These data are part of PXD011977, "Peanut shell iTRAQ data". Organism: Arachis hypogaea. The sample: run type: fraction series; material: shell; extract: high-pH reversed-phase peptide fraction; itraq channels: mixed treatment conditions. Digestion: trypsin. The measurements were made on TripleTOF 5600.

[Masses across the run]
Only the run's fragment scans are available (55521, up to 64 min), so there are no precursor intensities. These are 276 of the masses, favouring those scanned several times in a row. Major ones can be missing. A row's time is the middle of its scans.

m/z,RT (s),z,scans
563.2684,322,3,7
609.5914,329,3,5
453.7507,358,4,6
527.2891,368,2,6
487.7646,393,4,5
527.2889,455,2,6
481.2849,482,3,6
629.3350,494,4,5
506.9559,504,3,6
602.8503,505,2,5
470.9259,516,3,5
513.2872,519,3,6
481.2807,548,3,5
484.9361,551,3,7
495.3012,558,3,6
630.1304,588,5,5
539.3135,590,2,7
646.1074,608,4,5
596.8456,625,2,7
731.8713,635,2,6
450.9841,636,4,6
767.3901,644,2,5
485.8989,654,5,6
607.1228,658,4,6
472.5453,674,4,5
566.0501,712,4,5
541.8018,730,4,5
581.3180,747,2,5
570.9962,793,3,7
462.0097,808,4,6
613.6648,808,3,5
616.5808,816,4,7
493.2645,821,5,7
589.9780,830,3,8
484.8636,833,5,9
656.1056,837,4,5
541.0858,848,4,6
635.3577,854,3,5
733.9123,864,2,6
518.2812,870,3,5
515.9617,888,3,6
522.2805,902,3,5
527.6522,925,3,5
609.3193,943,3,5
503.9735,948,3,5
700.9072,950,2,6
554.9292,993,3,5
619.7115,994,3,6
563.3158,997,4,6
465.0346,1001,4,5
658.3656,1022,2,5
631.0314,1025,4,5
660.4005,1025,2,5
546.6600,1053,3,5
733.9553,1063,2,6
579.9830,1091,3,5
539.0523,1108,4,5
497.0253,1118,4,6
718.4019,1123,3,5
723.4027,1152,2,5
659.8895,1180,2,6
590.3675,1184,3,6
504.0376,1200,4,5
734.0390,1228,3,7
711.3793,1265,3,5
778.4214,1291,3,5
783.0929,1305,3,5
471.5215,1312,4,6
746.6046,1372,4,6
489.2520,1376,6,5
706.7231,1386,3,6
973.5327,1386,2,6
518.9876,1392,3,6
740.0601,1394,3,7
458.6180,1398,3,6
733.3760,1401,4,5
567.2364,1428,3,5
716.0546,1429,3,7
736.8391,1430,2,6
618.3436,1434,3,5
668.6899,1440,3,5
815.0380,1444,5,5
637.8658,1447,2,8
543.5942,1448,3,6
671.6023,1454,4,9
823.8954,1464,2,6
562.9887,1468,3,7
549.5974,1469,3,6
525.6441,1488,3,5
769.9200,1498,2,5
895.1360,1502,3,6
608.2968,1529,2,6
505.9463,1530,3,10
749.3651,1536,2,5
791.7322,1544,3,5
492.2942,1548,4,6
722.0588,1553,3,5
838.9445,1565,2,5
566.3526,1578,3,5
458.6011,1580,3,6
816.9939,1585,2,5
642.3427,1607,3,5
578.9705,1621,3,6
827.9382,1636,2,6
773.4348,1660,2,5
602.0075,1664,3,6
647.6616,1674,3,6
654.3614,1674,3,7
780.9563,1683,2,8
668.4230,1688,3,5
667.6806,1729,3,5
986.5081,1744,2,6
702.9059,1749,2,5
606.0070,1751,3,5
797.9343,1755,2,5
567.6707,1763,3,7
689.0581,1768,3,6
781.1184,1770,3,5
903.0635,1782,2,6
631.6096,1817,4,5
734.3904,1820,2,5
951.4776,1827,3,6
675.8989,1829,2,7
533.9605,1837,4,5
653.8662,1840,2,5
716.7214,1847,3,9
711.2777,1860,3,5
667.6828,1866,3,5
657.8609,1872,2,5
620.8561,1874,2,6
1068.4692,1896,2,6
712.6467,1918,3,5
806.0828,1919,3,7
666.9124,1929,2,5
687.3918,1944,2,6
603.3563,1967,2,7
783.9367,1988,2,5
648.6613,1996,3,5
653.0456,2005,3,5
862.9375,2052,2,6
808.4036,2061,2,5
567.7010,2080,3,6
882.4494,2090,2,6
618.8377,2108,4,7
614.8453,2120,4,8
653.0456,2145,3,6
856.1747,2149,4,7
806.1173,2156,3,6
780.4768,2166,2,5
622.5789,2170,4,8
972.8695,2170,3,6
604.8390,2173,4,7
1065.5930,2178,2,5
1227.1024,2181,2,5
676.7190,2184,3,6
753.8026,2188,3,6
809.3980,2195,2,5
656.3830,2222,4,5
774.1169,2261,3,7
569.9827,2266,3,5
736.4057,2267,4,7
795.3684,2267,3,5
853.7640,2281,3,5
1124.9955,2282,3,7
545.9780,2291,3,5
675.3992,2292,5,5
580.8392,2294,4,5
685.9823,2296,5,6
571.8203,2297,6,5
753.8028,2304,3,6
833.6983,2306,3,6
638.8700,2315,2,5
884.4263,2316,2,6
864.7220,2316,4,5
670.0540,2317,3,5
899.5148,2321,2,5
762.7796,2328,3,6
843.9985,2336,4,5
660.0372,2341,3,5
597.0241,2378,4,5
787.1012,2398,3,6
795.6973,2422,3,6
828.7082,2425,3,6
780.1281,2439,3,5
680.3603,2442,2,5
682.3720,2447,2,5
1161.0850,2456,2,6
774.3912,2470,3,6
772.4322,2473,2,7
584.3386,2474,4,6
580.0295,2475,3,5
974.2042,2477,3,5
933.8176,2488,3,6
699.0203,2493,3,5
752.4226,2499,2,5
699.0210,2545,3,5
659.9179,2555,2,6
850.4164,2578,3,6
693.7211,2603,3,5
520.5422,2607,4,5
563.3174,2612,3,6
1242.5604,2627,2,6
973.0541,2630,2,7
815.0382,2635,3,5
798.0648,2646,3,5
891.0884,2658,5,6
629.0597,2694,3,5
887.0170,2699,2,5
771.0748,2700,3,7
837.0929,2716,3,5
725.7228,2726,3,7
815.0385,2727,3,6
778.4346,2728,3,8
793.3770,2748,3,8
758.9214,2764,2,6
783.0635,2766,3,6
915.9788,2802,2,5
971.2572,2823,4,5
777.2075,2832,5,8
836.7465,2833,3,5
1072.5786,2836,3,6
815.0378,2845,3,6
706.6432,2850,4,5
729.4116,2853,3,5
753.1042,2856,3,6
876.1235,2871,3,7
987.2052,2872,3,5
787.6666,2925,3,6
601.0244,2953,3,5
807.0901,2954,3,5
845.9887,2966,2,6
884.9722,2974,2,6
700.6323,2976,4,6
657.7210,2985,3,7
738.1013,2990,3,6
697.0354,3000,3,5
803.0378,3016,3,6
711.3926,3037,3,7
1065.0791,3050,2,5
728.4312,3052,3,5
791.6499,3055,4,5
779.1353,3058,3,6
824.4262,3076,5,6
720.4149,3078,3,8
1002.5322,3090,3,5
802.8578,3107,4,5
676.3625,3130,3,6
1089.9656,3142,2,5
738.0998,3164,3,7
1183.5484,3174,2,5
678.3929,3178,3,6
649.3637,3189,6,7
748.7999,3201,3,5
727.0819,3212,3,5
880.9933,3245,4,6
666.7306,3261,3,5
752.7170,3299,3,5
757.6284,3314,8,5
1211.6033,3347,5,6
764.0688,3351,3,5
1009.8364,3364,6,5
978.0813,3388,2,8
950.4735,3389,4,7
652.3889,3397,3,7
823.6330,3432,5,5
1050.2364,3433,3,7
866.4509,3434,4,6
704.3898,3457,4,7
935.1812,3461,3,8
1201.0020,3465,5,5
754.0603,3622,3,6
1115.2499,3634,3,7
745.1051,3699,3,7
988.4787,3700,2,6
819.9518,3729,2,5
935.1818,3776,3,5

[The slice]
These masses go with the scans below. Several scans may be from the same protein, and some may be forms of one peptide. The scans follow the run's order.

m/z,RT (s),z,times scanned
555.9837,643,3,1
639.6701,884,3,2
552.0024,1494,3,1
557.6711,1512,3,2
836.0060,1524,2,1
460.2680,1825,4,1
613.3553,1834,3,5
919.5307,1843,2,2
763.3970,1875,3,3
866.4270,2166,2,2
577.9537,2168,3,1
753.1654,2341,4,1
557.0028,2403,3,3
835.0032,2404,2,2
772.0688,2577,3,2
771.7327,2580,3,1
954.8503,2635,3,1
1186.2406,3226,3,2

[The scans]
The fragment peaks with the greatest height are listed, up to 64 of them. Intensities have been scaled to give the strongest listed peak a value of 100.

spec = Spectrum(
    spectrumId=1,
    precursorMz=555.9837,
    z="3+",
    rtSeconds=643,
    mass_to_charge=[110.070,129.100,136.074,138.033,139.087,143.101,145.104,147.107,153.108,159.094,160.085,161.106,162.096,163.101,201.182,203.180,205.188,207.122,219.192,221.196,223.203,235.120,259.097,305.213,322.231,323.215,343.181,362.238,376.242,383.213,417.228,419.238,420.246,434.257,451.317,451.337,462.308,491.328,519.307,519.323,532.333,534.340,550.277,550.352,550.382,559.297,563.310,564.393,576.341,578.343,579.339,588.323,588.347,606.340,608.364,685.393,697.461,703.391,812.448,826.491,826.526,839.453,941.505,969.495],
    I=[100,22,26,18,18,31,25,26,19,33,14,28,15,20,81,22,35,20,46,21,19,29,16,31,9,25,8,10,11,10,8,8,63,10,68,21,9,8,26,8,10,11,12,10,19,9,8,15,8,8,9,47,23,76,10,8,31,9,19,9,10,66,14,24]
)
Peak assignments:
451.317: y1 +K[iTRAQ8plex]
550.382: y2 +V
697.461: y3 +F
826.491: y4 +E
420.246: b1 +[iTRAQ8plex]-D
519.307: b2 +V
606.340: b3 +S
703.391: b4 +P
969.495: b6 +HE
588.323: b3-H2O
578.343: a3
110.070: immonium H
305.213: whole tag
Rank 1: [iTRAQ8plex]-DVSPHEFVK[iTRAQ8plex]
Match confidence: confident, 99%

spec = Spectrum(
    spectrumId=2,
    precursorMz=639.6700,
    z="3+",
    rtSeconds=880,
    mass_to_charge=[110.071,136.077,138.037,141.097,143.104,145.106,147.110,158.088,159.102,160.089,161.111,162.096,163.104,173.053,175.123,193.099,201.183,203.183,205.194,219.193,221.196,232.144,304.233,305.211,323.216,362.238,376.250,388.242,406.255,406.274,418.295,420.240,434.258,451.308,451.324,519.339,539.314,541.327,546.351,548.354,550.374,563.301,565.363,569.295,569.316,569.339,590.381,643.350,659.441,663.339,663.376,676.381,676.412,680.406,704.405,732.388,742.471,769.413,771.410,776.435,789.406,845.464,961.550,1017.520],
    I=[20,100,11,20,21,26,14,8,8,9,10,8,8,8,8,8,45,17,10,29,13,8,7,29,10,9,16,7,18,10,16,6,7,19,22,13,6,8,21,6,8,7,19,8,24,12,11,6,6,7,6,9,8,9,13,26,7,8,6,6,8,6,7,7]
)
Peak assignments:
451.324: y1 +K[iTRAQ8plex]
565.363: y2 +N
406.255: b1 +[iTRAQ8plex]-T
569.316: b2 +Y
732.388: b3 +Y
845.464: b4 +I
1017.520: b6 +N[Deamidated]G
541.327: a2
704.405: a3
136.077: immonium Y
305.211: whole tag
Rank 1: [iTRAQ8plex]-TYYIN[Deamidated]GGYDNK[iTRAQ8plex]
Match confidence: fairly confident, 95%

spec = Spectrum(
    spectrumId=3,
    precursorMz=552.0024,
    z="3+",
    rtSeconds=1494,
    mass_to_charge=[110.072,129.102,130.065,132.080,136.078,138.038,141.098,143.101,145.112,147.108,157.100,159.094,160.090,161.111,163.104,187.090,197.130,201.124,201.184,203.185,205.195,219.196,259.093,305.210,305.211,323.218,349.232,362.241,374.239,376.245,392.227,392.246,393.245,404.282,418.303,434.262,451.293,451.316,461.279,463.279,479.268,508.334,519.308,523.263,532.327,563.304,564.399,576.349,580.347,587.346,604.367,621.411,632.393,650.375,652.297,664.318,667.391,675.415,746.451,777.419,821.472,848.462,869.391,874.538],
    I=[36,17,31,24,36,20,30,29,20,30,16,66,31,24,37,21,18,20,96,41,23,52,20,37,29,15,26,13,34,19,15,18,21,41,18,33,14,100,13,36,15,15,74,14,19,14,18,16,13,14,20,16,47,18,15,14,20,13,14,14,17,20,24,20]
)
Peak assignments:
451.316: y1 +K[iTRAQ8plex]
667.391: y3 +DT
404.282: b1 +[iTRAQ8plex]-V
519.308: b2 +N[Deamidated]
632.393: b3 +I
650.375: y3-NH3
305.211: whole tag
Rank 1: [iTRAQ8plex]-VN[Deamidated]IIELDTK[iTRAQ8plex]
Match confidence: fairly confident, 95%

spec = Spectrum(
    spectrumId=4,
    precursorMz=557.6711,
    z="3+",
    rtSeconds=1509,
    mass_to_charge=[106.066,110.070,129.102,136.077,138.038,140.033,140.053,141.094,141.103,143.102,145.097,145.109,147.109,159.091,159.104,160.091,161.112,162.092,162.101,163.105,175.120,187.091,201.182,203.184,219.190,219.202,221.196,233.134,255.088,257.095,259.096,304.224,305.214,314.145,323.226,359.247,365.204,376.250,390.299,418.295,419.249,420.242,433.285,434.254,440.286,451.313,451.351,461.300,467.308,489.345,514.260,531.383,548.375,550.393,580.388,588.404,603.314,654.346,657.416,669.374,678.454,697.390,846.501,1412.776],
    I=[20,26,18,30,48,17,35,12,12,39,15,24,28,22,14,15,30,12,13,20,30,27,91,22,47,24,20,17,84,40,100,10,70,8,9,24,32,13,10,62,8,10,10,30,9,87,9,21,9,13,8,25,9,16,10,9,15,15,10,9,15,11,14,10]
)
Peak assignments:
451.313: y1 +K[iTRAQ8plex]
678.454: y4 +GGL
418.295: b1 +[iTRAQ8plex]-L
531.383: b2 +I
588.404: b3 +G
846.501: b6 +GSN
390.299: a1
305.214: whole tag
Rank 1: [iTRAQ8plex]-LIGGSNFGGLK[iTRAQ8plex]
Match confidence: fairly confident, 90%

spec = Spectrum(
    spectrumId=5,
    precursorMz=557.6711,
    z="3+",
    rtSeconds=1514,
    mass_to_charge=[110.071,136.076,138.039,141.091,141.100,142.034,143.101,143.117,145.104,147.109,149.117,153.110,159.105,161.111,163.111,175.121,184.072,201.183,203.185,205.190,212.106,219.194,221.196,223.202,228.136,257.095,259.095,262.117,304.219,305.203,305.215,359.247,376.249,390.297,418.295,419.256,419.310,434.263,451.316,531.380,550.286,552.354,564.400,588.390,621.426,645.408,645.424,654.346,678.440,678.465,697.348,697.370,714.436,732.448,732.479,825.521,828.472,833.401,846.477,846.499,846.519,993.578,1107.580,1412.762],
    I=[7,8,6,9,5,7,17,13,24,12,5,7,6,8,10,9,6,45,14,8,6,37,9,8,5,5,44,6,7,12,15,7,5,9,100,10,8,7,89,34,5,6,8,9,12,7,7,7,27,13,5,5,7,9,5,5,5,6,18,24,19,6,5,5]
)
Same precursor as scan 4 and at about the same time. Shared peaks include scan 4's b1, b2, b6, y1 and y4.
Peak assignments:
451.316: y1 +K[iTRAQ8plex]
564.400: y2 +L
621.426: y3 +G
678.440: y4 +G
825.521: y5 +F
418.295: b1 +[iTRAQ8plex]-L
531.380: b2 +I
645.424: b4 +GG
732.448: b5 +S
846.499: b6 +N
993.578: b7 +F
714.436: b5-H2O
828.472: b6-H2O
390.297: a1
228.136: internal IGG
262.117: internal FGG
305.215: whole tag
Rank 1: [iTRAQ8plex]-LIGGSNFGGLK[iTRAQ8plex]
Match confidence: confident, 99%

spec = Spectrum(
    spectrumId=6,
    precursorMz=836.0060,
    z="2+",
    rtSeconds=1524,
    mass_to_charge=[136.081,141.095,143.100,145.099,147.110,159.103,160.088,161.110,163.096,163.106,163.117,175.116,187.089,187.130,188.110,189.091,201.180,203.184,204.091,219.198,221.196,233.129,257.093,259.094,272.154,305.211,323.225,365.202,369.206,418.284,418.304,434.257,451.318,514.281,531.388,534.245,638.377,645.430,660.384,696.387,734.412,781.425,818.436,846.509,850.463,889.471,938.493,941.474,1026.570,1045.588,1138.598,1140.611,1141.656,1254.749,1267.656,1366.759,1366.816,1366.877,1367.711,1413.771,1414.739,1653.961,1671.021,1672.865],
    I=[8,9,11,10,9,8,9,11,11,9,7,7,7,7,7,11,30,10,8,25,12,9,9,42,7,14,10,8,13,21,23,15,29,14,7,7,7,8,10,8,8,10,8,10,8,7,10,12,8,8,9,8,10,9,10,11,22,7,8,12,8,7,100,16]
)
Same neutral mass as scan 4, at another charge and at about the same time. Shared peaks include scan 4's b1, b2, b6 and y1.
Peak assignments:
451.318: y1 +K[iTRAQ8plex]
1026.570: y7
1140.611: y9 +GG
418.304: b1 +[iTRAQ8plex]-L
531.388: b2 +I
645.430: b4 +GG
846.509: b6 +SN
1671.021: precursor
Rank 1: [iTRAQ8plex]-LIGGSNFGGLK[iTRAQ8plex]
Match confidence: fairly confident, 90%

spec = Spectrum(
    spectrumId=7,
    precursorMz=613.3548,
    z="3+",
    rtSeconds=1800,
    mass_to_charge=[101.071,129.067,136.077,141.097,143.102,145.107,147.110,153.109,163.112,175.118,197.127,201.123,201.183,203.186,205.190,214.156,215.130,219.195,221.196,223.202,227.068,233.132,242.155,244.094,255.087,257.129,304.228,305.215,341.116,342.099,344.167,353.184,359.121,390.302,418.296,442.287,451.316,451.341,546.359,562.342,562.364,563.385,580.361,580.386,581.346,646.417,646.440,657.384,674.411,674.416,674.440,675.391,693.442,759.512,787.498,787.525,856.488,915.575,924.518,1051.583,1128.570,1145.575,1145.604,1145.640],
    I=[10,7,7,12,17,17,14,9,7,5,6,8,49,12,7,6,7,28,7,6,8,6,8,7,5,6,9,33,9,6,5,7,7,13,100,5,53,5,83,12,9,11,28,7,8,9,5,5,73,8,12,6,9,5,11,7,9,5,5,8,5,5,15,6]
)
Peak assignments:
451.316: y1 +K[iTRAQ8plex]
580.361: y2 +E
693.442: y3 +L
418.296: b1 +[iTRAQ8plex]-L
546.359: b2 +Q
674.416: b3 +Q
787.498: b4 +I
915.575: b5 +Q
1145.604: b7 +DD
562.342: y2-H2O
657.384: b3-NH3
1128.570: b7-NH3
390.302: a1
646.417: a3
359.121: internal QDD
101.071: immonium Q
305.215: whole tag
Rank 1: [iTRAQ8plex]-LQQIQDDLEK[iTRAQ8plex]
Match confidence: confident, 99%

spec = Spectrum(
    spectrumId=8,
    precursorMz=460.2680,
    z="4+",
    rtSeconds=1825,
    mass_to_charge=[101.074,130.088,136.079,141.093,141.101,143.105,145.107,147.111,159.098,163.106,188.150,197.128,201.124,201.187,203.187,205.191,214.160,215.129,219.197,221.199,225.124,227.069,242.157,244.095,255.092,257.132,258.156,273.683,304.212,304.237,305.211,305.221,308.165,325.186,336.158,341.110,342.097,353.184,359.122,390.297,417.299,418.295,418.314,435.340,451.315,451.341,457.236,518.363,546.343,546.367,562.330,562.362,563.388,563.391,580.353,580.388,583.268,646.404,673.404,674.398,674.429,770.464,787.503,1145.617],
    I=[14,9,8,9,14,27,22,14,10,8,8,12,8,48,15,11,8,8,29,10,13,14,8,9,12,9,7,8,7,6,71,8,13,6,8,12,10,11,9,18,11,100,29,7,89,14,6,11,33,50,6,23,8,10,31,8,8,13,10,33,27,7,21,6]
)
The same neutral mass as scan 7, in a different charge state and at about the same time. Recurring here: that scan's b1, b4, b7, y1 and y2.
Peak assignments:
451.315: y1 +K[iTRAQ8plex]
580.353: y2 +E
418.295: b1 +[iTRAQ8plex]-L
787.503: b4 +QQI
1145.617: b7 +QDD
770.464: b4-NH3
390.297: a1
518.363: a2
305.211: whole tag
Rank 1: [iTRAQ8plex]-LQQIQDDLEK[iTRAQ8plex]
Match confidence: confident, 99%

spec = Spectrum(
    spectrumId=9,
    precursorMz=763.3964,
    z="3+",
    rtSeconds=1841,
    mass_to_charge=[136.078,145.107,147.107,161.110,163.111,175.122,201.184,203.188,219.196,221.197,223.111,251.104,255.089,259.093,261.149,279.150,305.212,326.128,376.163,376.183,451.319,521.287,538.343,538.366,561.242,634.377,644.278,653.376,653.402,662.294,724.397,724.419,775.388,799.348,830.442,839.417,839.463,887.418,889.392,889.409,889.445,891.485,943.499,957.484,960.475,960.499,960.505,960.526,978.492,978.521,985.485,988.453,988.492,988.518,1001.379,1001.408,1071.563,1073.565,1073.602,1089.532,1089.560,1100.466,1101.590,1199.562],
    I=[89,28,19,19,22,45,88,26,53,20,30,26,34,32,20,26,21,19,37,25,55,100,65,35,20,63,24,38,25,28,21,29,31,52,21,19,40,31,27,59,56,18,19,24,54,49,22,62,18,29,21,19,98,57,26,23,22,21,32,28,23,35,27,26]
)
Peak assignments:
451.319: y1 +K[iTRAQ8plex]
538.343: y2 +S
653.376: y3 +D
839.463: b5
1073.565: b7 +SF
305.212: whole tag
Rank 1: [iTRAQ8plex]-VNSSFSFNFNEGDSK[iTRAQ8plex] selected as M+1
Match confidence: doubtful, 35%

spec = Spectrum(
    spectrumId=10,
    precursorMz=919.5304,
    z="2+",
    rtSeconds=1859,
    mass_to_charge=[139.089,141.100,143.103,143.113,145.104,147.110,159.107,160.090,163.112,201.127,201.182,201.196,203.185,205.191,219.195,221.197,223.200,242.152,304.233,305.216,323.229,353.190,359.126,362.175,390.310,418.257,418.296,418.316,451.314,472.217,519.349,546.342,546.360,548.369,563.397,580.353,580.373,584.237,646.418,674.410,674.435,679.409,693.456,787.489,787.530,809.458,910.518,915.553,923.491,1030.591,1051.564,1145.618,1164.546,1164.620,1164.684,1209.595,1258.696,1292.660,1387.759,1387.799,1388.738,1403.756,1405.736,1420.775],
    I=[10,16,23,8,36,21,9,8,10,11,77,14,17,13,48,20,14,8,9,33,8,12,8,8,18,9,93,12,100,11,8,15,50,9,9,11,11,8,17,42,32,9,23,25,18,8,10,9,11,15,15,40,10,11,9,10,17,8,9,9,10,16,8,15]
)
Same neutral mass as scan 8, in a different charge state. Recurring here: that scan's b1, b4, b7, y1 and y2.
Peak assignments:
451.314: y1 +K[iTRAQ8plex]
580.353: y2 +E
693.456: y3 +L
923.491: y5 +DD
1051.564: y6 +Q
1164.620: y7 +I
1420.775: y9 +QQ
418.296: b1 +[iTRAQ8plex]-L
546.360: b2 +Q
674.410: b3 +Q
787.489: b4 +I
915.553: b5 +Q
1030.591: b6 +D
1145.618: b7 +D
1258.696: b8 +L
1387.759: b9 +E
1403.756: y9-NH3
390.310: a1
646.418: a3
910.518: precursor-H2O++
Rank 1: [iTRAQ8plex]-LQQIQDDLEK[iTRAQ8plex]
Match confidence: confident, 99%

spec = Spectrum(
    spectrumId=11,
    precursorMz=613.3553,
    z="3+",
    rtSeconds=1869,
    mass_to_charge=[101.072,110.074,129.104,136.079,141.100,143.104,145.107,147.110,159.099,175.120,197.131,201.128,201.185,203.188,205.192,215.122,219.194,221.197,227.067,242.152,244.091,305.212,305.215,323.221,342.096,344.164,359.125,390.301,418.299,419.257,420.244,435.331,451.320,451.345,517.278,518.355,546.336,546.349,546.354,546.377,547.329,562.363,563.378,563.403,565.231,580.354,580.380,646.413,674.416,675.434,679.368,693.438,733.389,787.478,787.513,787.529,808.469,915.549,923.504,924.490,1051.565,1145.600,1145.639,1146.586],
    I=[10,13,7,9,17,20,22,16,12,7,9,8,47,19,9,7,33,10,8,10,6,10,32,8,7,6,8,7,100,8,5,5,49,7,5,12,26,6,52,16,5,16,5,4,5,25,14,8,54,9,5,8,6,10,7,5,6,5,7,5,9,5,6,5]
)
The same neutral mass as scan 8, at another charge. The peaks in common include scan 8's b1, b4, b7, y1 and y2.
Peak assignments:
451.320: y1 +K[iTRAQ8plex]
580.354: y2 +E
693.438: y3 +L
808.469: y4 +D
923.504: y5 +D
1051.565: y6 +Q
418.299: b1 +[iTRAQ8plex]-L
546.354: b2 +Q
674.416: b3 +Q
787.513: b4 +I
915.549: b5 +Q
1145.600: b7 +DD
675.434: y3-H2O
517.278: y6-H2O++
390.301: a1
518.355: a2
646.413: a3
242.152: internal QI
244.091: internal QD
101.072: immonium Q
305.212: whole tag
Rank 1: [iTRAQ8plex]-LQQIQDDLEK[iTRAQ8plex]
Match confidence: confident, 99%

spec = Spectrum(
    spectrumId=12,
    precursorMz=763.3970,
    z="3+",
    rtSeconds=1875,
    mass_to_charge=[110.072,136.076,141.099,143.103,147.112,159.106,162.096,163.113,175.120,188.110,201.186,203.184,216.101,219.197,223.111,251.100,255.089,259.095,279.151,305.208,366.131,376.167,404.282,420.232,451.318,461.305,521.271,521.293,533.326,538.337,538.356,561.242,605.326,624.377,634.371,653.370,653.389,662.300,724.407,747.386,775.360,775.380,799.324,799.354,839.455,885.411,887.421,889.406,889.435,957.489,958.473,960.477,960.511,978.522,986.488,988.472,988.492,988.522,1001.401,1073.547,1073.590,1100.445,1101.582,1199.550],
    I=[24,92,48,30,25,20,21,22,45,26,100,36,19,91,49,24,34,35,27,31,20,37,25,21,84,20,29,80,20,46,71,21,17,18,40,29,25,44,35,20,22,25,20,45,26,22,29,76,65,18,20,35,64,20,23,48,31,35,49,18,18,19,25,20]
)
Peak assignments:
451.318: y1 +K[iTRAQ8plex]
538.356: y2 +S
653.370: y3 +D
420.232: y5++ +EG
885.411: y13++
404.282: b1 +[iTRAQ8plex]-V
839.455: b5
1073.547: b7 +SF
Rank 1: [iTRAQ8plex]-VNSSFSFNFNEGDSK[iTRAQ8plex] selected as M+1
Match confidence: tentative, 45%

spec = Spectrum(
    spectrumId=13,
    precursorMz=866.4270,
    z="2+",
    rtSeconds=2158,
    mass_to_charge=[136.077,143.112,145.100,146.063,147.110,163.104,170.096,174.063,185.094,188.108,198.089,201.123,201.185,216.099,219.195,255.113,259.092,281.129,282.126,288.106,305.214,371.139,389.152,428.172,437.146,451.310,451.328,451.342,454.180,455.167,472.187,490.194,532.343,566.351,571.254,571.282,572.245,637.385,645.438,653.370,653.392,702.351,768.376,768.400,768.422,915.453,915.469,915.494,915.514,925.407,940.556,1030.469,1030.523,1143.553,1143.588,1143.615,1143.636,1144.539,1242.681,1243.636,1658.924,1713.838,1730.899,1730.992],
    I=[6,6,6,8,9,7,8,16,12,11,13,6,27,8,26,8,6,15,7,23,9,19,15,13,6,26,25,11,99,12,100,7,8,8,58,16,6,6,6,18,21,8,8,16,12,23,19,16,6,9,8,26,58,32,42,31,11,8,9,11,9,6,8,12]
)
Peak assignments:
451.310: y1 +K[iTRAQ8plex]
566.351: y2 +D
653.370: y3 +S
768.400: y4 +D
915.469: y5 +F
1143.588: y7 +LD
288.106: b2 +[Acetyl]-MN
389.152: b3 +T
490.194: b4 +T
702.351: b6 +VL
371.139: b3-H2O
472.187: b4-H2O
571.254: b5-H2O
572.245: b5-NH3
146.063: a1
305.214: whole tag
Rank 1: [Acetyl]-MNTTVLDFDSDK[iTRAQ8plex]
Match confidence: confident, 99%

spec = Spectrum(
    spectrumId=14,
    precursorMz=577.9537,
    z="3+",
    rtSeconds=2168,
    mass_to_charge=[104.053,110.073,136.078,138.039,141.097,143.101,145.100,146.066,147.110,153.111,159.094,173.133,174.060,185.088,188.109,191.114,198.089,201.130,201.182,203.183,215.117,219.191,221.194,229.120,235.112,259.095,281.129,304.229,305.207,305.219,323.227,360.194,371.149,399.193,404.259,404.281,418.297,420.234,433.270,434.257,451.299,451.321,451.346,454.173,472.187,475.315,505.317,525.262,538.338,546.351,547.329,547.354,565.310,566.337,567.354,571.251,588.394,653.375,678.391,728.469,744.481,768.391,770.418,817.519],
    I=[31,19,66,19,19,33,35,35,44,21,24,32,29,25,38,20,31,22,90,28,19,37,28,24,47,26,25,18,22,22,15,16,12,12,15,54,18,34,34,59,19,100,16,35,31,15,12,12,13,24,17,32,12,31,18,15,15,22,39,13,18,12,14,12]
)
Same neutral mass as scan 13, at another charge and at about the same time. The peaks in common include that scan's y1, y3 and y4.
Peak assignments:
451.321: y1 +K[iTRAQ8plex]
566.337: y2 +D
653.375: y3 +S
768.391: y4 +D
174.060: b1 +[Acetyl]-M
472.187: b4-H2O
571.251: b5-H2O
146.066: a1
104.053: immonium M
Rank 1: [Acetyl]-MNTTVLDFDSDK[iTRAQ8plex]
Match confidence: fairly confident, 90%

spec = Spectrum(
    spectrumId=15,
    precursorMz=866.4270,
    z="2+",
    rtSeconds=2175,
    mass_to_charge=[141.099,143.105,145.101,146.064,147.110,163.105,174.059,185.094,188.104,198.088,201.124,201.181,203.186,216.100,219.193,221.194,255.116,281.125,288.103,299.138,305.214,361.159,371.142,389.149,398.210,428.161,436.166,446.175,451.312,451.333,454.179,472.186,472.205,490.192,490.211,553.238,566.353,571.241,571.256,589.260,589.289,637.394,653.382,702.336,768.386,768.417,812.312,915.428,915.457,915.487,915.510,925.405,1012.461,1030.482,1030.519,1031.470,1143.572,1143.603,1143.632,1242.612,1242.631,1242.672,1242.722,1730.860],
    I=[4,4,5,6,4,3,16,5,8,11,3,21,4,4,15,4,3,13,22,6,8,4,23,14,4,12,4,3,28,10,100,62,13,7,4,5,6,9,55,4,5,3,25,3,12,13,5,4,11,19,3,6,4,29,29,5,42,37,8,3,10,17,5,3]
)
Same precursor as scan 13 and at about the same time. The peaks in common include that scan's b4, b6, y1, y2, y3, y4, y5 and y7.
Peak assignments:
451.312: y1 +K[iTRAQ8plex]
566.353: y2 +D
653.382: y3 +S
768.417: y4 +D
915.487: y5 +F
1030.482: y6 +D
1143.572: y7 +L
1242.672: y8 +V
174.059: b1 +[Acetyl]-M
288.103: b2 +N
389.149: b3 +T
490.192: b4 +T
589.260: b5 +V
702.336: b6 +L
371.142: b3-H2O
472.186: b4-H2O
571.256: b5-H2O
146.064: a1
361.159: a3
188.104: internal NT-CO
198.088: internal NT-H2O
201.124: internal TV
216.100: internal NT
305.214: whole tag
Rank 1: [Acetyl]-MNTTVLDFDSDK[iTRAQ8plex]
Match confidence: confident, 99%

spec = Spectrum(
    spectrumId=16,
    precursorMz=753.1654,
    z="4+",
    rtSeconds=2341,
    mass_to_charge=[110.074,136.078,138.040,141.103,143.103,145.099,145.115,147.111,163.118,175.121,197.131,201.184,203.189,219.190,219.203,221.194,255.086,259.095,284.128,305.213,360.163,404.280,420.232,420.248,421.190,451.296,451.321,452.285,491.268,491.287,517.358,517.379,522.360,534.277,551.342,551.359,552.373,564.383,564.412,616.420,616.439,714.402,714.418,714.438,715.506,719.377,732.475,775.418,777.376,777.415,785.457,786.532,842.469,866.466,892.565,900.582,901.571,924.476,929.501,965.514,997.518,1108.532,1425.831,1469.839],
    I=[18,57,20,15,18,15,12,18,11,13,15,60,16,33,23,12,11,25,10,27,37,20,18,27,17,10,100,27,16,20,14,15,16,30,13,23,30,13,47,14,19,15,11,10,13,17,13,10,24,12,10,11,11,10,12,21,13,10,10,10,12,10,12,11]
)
Peak assignments:
451.321: y1 +K[iTRAQ8plex]
552.373: y2 +T
892.565: y6
1425.831: y11
534.277: b2 +[iTRAQ8plex]-ND
777.376: b4 +WG
1108.532: b7-H2O
110.074: immonium H
136.078: immonium Y
305.213: whole tag
Rank 1: [iTRAQ8plex]-NDWGFTTYPVVPGHEIAGIVTK[iTRAQ8plex]
Match confidence: fairly confident, 90%

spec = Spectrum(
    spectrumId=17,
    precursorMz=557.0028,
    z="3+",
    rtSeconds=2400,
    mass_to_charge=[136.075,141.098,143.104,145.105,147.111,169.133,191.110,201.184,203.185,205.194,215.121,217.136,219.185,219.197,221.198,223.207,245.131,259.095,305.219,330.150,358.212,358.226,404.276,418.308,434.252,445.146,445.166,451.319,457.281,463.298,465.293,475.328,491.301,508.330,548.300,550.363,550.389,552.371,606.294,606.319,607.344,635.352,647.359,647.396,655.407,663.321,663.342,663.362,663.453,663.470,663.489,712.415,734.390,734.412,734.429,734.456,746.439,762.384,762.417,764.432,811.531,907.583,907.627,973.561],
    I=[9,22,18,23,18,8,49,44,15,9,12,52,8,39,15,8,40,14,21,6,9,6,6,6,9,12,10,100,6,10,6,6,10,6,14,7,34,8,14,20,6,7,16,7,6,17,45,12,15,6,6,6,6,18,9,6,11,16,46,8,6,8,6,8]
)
Peak assignments:
451.319: y1 +K[iTRAQ8plex]
550.389: y2 +V
663.470: y3 +L
907.583: y5 +PF
491.301: b1 +[iTRAQ8plex]-W
606.319: b2 +D
663.342: b3 +G
762.417: b4 +V
463.298: a1
635.352: a3
734.412: a4
358.212: internal PFL
457.281: internal VPFL
Rank 1: [iTRAQ8plex]-WDGVPFLVK[iTRAQ8plex]
Match confidence: confident, 99%

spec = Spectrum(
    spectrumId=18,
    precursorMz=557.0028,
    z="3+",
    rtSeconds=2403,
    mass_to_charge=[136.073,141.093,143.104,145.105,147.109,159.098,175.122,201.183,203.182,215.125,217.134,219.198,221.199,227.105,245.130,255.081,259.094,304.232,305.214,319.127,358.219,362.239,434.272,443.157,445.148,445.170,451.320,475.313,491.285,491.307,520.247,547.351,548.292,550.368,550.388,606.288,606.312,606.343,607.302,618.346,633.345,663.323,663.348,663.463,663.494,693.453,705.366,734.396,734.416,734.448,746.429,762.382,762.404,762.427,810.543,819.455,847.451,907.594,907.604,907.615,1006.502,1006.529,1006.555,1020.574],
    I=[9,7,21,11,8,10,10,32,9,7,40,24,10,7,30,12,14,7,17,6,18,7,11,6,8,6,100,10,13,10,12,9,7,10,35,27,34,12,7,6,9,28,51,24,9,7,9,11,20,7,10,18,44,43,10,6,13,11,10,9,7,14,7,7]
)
The same precursor as scan 17 and at about the same time. The peaks in common include scan 17's b2, b3, b4, y1, y2, y3 and y5.
Peak assignments:
451.320: y1 +K[iTRAQ8plex]
550.388: y2 +V
663.463: y3 +L
810.543: y4 +F
907.594: y5 +P
491.285: b1 +[iTRAQ8plex]-W
606.312: b2 +D
663.348: b3 +G
762.404: b4 +V
1006.529: b6 +PF
734.416: a4
305.214: whole tag
Rank 1: [iTRAQ8plex]-WDGVPFLVK[iTRAQ8plex]
Match confidence: confident, 99%

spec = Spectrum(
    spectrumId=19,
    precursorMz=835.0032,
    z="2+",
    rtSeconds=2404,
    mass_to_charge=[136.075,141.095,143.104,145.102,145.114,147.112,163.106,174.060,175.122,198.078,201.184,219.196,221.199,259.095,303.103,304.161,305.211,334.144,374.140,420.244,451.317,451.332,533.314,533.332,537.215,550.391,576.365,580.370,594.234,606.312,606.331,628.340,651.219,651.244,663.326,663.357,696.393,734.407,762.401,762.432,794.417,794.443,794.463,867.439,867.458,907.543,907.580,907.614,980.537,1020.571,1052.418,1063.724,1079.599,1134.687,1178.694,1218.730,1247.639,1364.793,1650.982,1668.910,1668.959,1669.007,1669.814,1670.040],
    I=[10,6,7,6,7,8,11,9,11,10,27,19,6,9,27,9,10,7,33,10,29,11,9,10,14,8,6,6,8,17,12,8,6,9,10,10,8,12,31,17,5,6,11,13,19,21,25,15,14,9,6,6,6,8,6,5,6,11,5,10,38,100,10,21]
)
Same neutral mass as scan 17, at another charge and at about the same time. Shared peaks include that scan's b2, b4, y1 and y5.
Peak assignments:
451.317: y1 +K[iTRAQ8plex]
907.580: y5
1178.694: y8 +DGV
606.312: b2 +[iTRAQ8plex]-WD
663.326: b3 +G
762.401: b4 +V
734.407: a4
305.211: whole tag
Rank 1: [iTRAQ8plex]-WDGVPFLVK[iTRAQ8plex]
Match confidence: fairly confident, 90%

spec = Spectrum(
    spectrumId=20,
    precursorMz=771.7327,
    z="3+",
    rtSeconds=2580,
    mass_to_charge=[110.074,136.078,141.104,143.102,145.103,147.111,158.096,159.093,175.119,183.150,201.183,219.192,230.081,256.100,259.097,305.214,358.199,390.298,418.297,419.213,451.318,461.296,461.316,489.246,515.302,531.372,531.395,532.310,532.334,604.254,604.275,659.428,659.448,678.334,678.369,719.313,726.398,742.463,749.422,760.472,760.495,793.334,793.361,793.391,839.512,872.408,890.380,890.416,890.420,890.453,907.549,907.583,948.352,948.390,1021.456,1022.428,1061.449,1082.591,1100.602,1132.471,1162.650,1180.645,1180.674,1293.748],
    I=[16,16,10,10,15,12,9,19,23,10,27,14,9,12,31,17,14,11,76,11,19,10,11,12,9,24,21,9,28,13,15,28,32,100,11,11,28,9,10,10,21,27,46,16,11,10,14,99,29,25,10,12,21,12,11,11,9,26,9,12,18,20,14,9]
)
Peak assignments:
175.119: y1 +R
678.334: y6
793.361: y7 +N[Deamidated]
890.416: y8 +P
1021.456: y9 +M
418.297: b1 +[iTRAQ8plex]-I
659.448: b3 +LQ
760.495: b4 +T
907.549: b5 +F
604.275: y5-NH3
1162.650: b8-NH3
390.298: a1
305.214: whole tag
Rank 1: [iTRAQ8plex]-ILQTFNGTIMPN[Deamidated]GGQNFR
Match confidence: confident, 99%

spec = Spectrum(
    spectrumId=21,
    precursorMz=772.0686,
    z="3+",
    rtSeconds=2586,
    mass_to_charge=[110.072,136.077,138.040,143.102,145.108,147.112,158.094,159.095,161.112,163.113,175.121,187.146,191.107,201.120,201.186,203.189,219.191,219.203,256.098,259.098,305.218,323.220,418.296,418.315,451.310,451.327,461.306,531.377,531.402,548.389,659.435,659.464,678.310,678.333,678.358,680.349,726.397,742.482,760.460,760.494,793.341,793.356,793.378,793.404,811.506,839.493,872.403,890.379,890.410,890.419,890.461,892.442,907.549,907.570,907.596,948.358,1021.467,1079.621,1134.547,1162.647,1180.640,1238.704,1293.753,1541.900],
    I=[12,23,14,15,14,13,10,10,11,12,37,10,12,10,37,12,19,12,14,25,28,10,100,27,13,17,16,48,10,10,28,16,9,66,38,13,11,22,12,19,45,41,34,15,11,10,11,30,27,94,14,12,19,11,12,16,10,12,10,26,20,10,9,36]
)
Relative to scan 20, this peptide measures about 1.01 Da heavier. Recurring here: that scan's b3, b4, b5, y1, y6, y7, y8 and y9.
Peak assignments:
175.121: y1 +R
678.333: y6
793.356: y7 +N[Deamidated]
890.410: y8 +P
1021.467: y9 +M
1134.547: y10 +I
418.296: b1 +[iTRAQ8plex]-I
531.377: b2 +L
659.435: b3 +Q
760.494: b4 +T
907.549: b5 +F
1079.621: b7 +N[Deamidated]G
1180.640: b8 +T
1293.753: b9 +I
158.094: y1-NH3
742.482: b4-H2O
1162.647: b8-H2O
Rank 1: [iTRAQ8plex]-ILQTFN[Deamidated]GTIMPN[Deamidated]GGQNFR
Match confidence: fairly confident, 95%

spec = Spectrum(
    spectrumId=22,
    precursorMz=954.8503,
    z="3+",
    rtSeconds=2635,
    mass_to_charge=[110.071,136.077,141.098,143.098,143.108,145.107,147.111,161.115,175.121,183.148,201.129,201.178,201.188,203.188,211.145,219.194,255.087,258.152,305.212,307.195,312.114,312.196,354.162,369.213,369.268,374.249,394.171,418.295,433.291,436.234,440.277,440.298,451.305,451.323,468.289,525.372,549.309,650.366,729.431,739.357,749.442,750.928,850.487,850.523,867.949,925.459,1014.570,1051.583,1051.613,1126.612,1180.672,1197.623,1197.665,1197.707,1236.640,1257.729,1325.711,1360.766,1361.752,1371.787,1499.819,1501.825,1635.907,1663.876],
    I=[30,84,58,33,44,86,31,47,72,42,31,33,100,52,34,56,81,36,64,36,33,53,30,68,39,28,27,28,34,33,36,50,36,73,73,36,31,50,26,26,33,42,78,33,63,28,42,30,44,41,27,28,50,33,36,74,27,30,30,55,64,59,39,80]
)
Peak assignments:
175.121: y1 +R
436.234: y3 +FN
549.309: y4 +L
650.366: y5 +T
749.442: y6 +V
850.487: y7 +T
1126.612: y9 +LY
1197.665: y10 +A
1257.729: b5
1371.787: b6 +N
1663.876: b8 +EY
867.949: b9++ +A
136.077: immonium Y
305.212: whole tag
Rank 1: [iTRAQ8plex]-K[iTRAQ8plex]LYEDNEYALYTVTLFNR selected as M+2
Match confidence: fairly confident, 95%

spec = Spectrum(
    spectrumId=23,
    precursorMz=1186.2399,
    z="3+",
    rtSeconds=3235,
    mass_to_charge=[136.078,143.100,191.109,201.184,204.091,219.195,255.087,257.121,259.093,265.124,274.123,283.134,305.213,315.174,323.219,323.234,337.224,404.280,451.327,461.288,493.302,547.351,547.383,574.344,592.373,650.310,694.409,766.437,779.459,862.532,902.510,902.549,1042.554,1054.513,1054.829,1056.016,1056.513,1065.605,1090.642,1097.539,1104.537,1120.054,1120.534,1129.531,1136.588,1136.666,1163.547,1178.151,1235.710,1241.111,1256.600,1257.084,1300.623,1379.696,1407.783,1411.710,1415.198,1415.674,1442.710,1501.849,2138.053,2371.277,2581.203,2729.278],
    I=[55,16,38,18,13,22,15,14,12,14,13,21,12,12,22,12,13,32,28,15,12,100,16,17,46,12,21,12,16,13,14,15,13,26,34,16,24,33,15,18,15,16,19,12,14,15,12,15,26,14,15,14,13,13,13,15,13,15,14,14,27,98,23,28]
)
Peak assignments: none
Rank 1: unknown

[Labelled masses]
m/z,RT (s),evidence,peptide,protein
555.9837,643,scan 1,[iTRAQ8plex]-DVSPHEFVK[iTRAQ8plex],40S ribosomal protein (A0A445DAE7)
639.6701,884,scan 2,[iTRAQ8plex]-TYYIN[Deamidated]GGYDNK[iTRAQ8plex],Glucose-6-phosphate 1-dehydrogenase (A0A445CN56)
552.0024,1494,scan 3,[iTRAQ8plex]-VN[Deamidated]IIELDTK[iTRAQ8plex],40S ribosomal protein (A0A445DAE7)
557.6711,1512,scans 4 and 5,[iTRAQ8plex]-LIGGSNFGGLK[iTRAQ8plex],Enoyl reductase (ER) domain-containing protein (A0A444ZXU4)
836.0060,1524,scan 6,[iTRAQ8plex]-LIGGSNFGGLK[iTRAQ8plex],Enoyl reductase (ER) domain-containing protein (A0A444ZXU4)
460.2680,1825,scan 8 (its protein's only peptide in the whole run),[iTRAQ8plex]-LQQIQDDLEK[iTRAQ8plex],Uncharacterized protein (A0A445EJD7) (rests on one peptide)
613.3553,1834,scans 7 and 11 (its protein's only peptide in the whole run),[iTRAQ8plex]-LQQIQDDLEK[iTRAQ8plex],Uncharacterized protein (A0A445EJD7) (rests on one peptide)
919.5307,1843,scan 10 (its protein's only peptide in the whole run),[iTRAQ8plex]-LQQIQDDLEK[iTRAQ8plex],Uncharacterized protein (A0A445EJD7) (rests on one peptide)
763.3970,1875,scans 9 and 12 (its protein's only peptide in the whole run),[iTRAQ8plex]-VNSSFSFNFNEGDSK[iTRAQ8plex] selected as M+1 (only a guess),"ABC transporter domain-containing protein (A0A445EJ83), if the peptide is right (rests on one peptide)"
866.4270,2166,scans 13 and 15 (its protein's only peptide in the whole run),[Acetyl]-MNTTVLDFDSDK[iTRAQ8plex],DNA replication licensing factor MCM7 (A0A445CMT0) (rests on one peptide)
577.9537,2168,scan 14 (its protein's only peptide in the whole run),[Acetyl]-MNTTVLDFDSDK[iTRAQ8plex],DNA replication licensing factor MCM7 (A0A445CMT0) (rests on one peptide)
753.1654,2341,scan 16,[iTRAQ8plex]-NDWGFTTYPVVPGHEIAGIVTK[iTRAQ8plex],Enoyl reductase (ER) domain-containing protein (A0A444ZXU4)
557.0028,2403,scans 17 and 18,[iTRAQ8plex]-WDGVPFLVK[iTRAQ8plex],Glucose-6-phosphate 1-dehydrogenase (A0A445CN56)
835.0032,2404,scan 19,[iTRAQ8plex]-WDGVPFLVK[iTRAQ8plex],Glucose-6-phosphate 1-dehydrogenase (A0A445CN56)
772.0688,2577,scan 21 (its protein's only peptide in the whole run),[iTRAQ8plex]-ILQTFN[Deamidated]GTIMPN[Deamidated]GGQNFR,RRM domain-containing protein (A0A445ELG4) (rests on one peptide)
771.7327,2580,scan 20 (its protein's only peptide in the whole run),[iTRAQ8plex]-ILQTFNGTIMPN[Deamidated]GGQNFR,RRM domain-containing protein (A0A445ELG4) (rests on one peptide)
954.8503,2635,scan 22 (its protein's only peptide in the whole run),[iTRAQ8plex]-K[iTRAQ8plex]LYEDNEYALYTVTLFNR selected as M+2,V-type proton ATPase subunit C (A0A444YS81) (rests on one peptide)
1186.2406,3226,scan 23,no label,-

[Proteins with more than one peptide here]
- Scans 1 and 3: 2 peptides of 40S ribosomal protein (Ahy_A04g017240, A0A445DAE7). These scans cover residues 50-58 and 152-160 of its 184 residues.
- Scans 2, 17, 18 and 19: 2 peptides of Glucose-6-phosphate 1-dehydrogenase (Ahy_A06g027291, A0A445CN56). These scans cover residues 709-719 and 942-950 of its 1089 residues.
- Scans 4, 5, 6 and 16: 2 peptides of Enoyl reductase (ER) domain-containing protein (Ahy_B03g063593, A0A444ZXU4). These scans cover residues 52-73 and 289-299 of its 354 residues.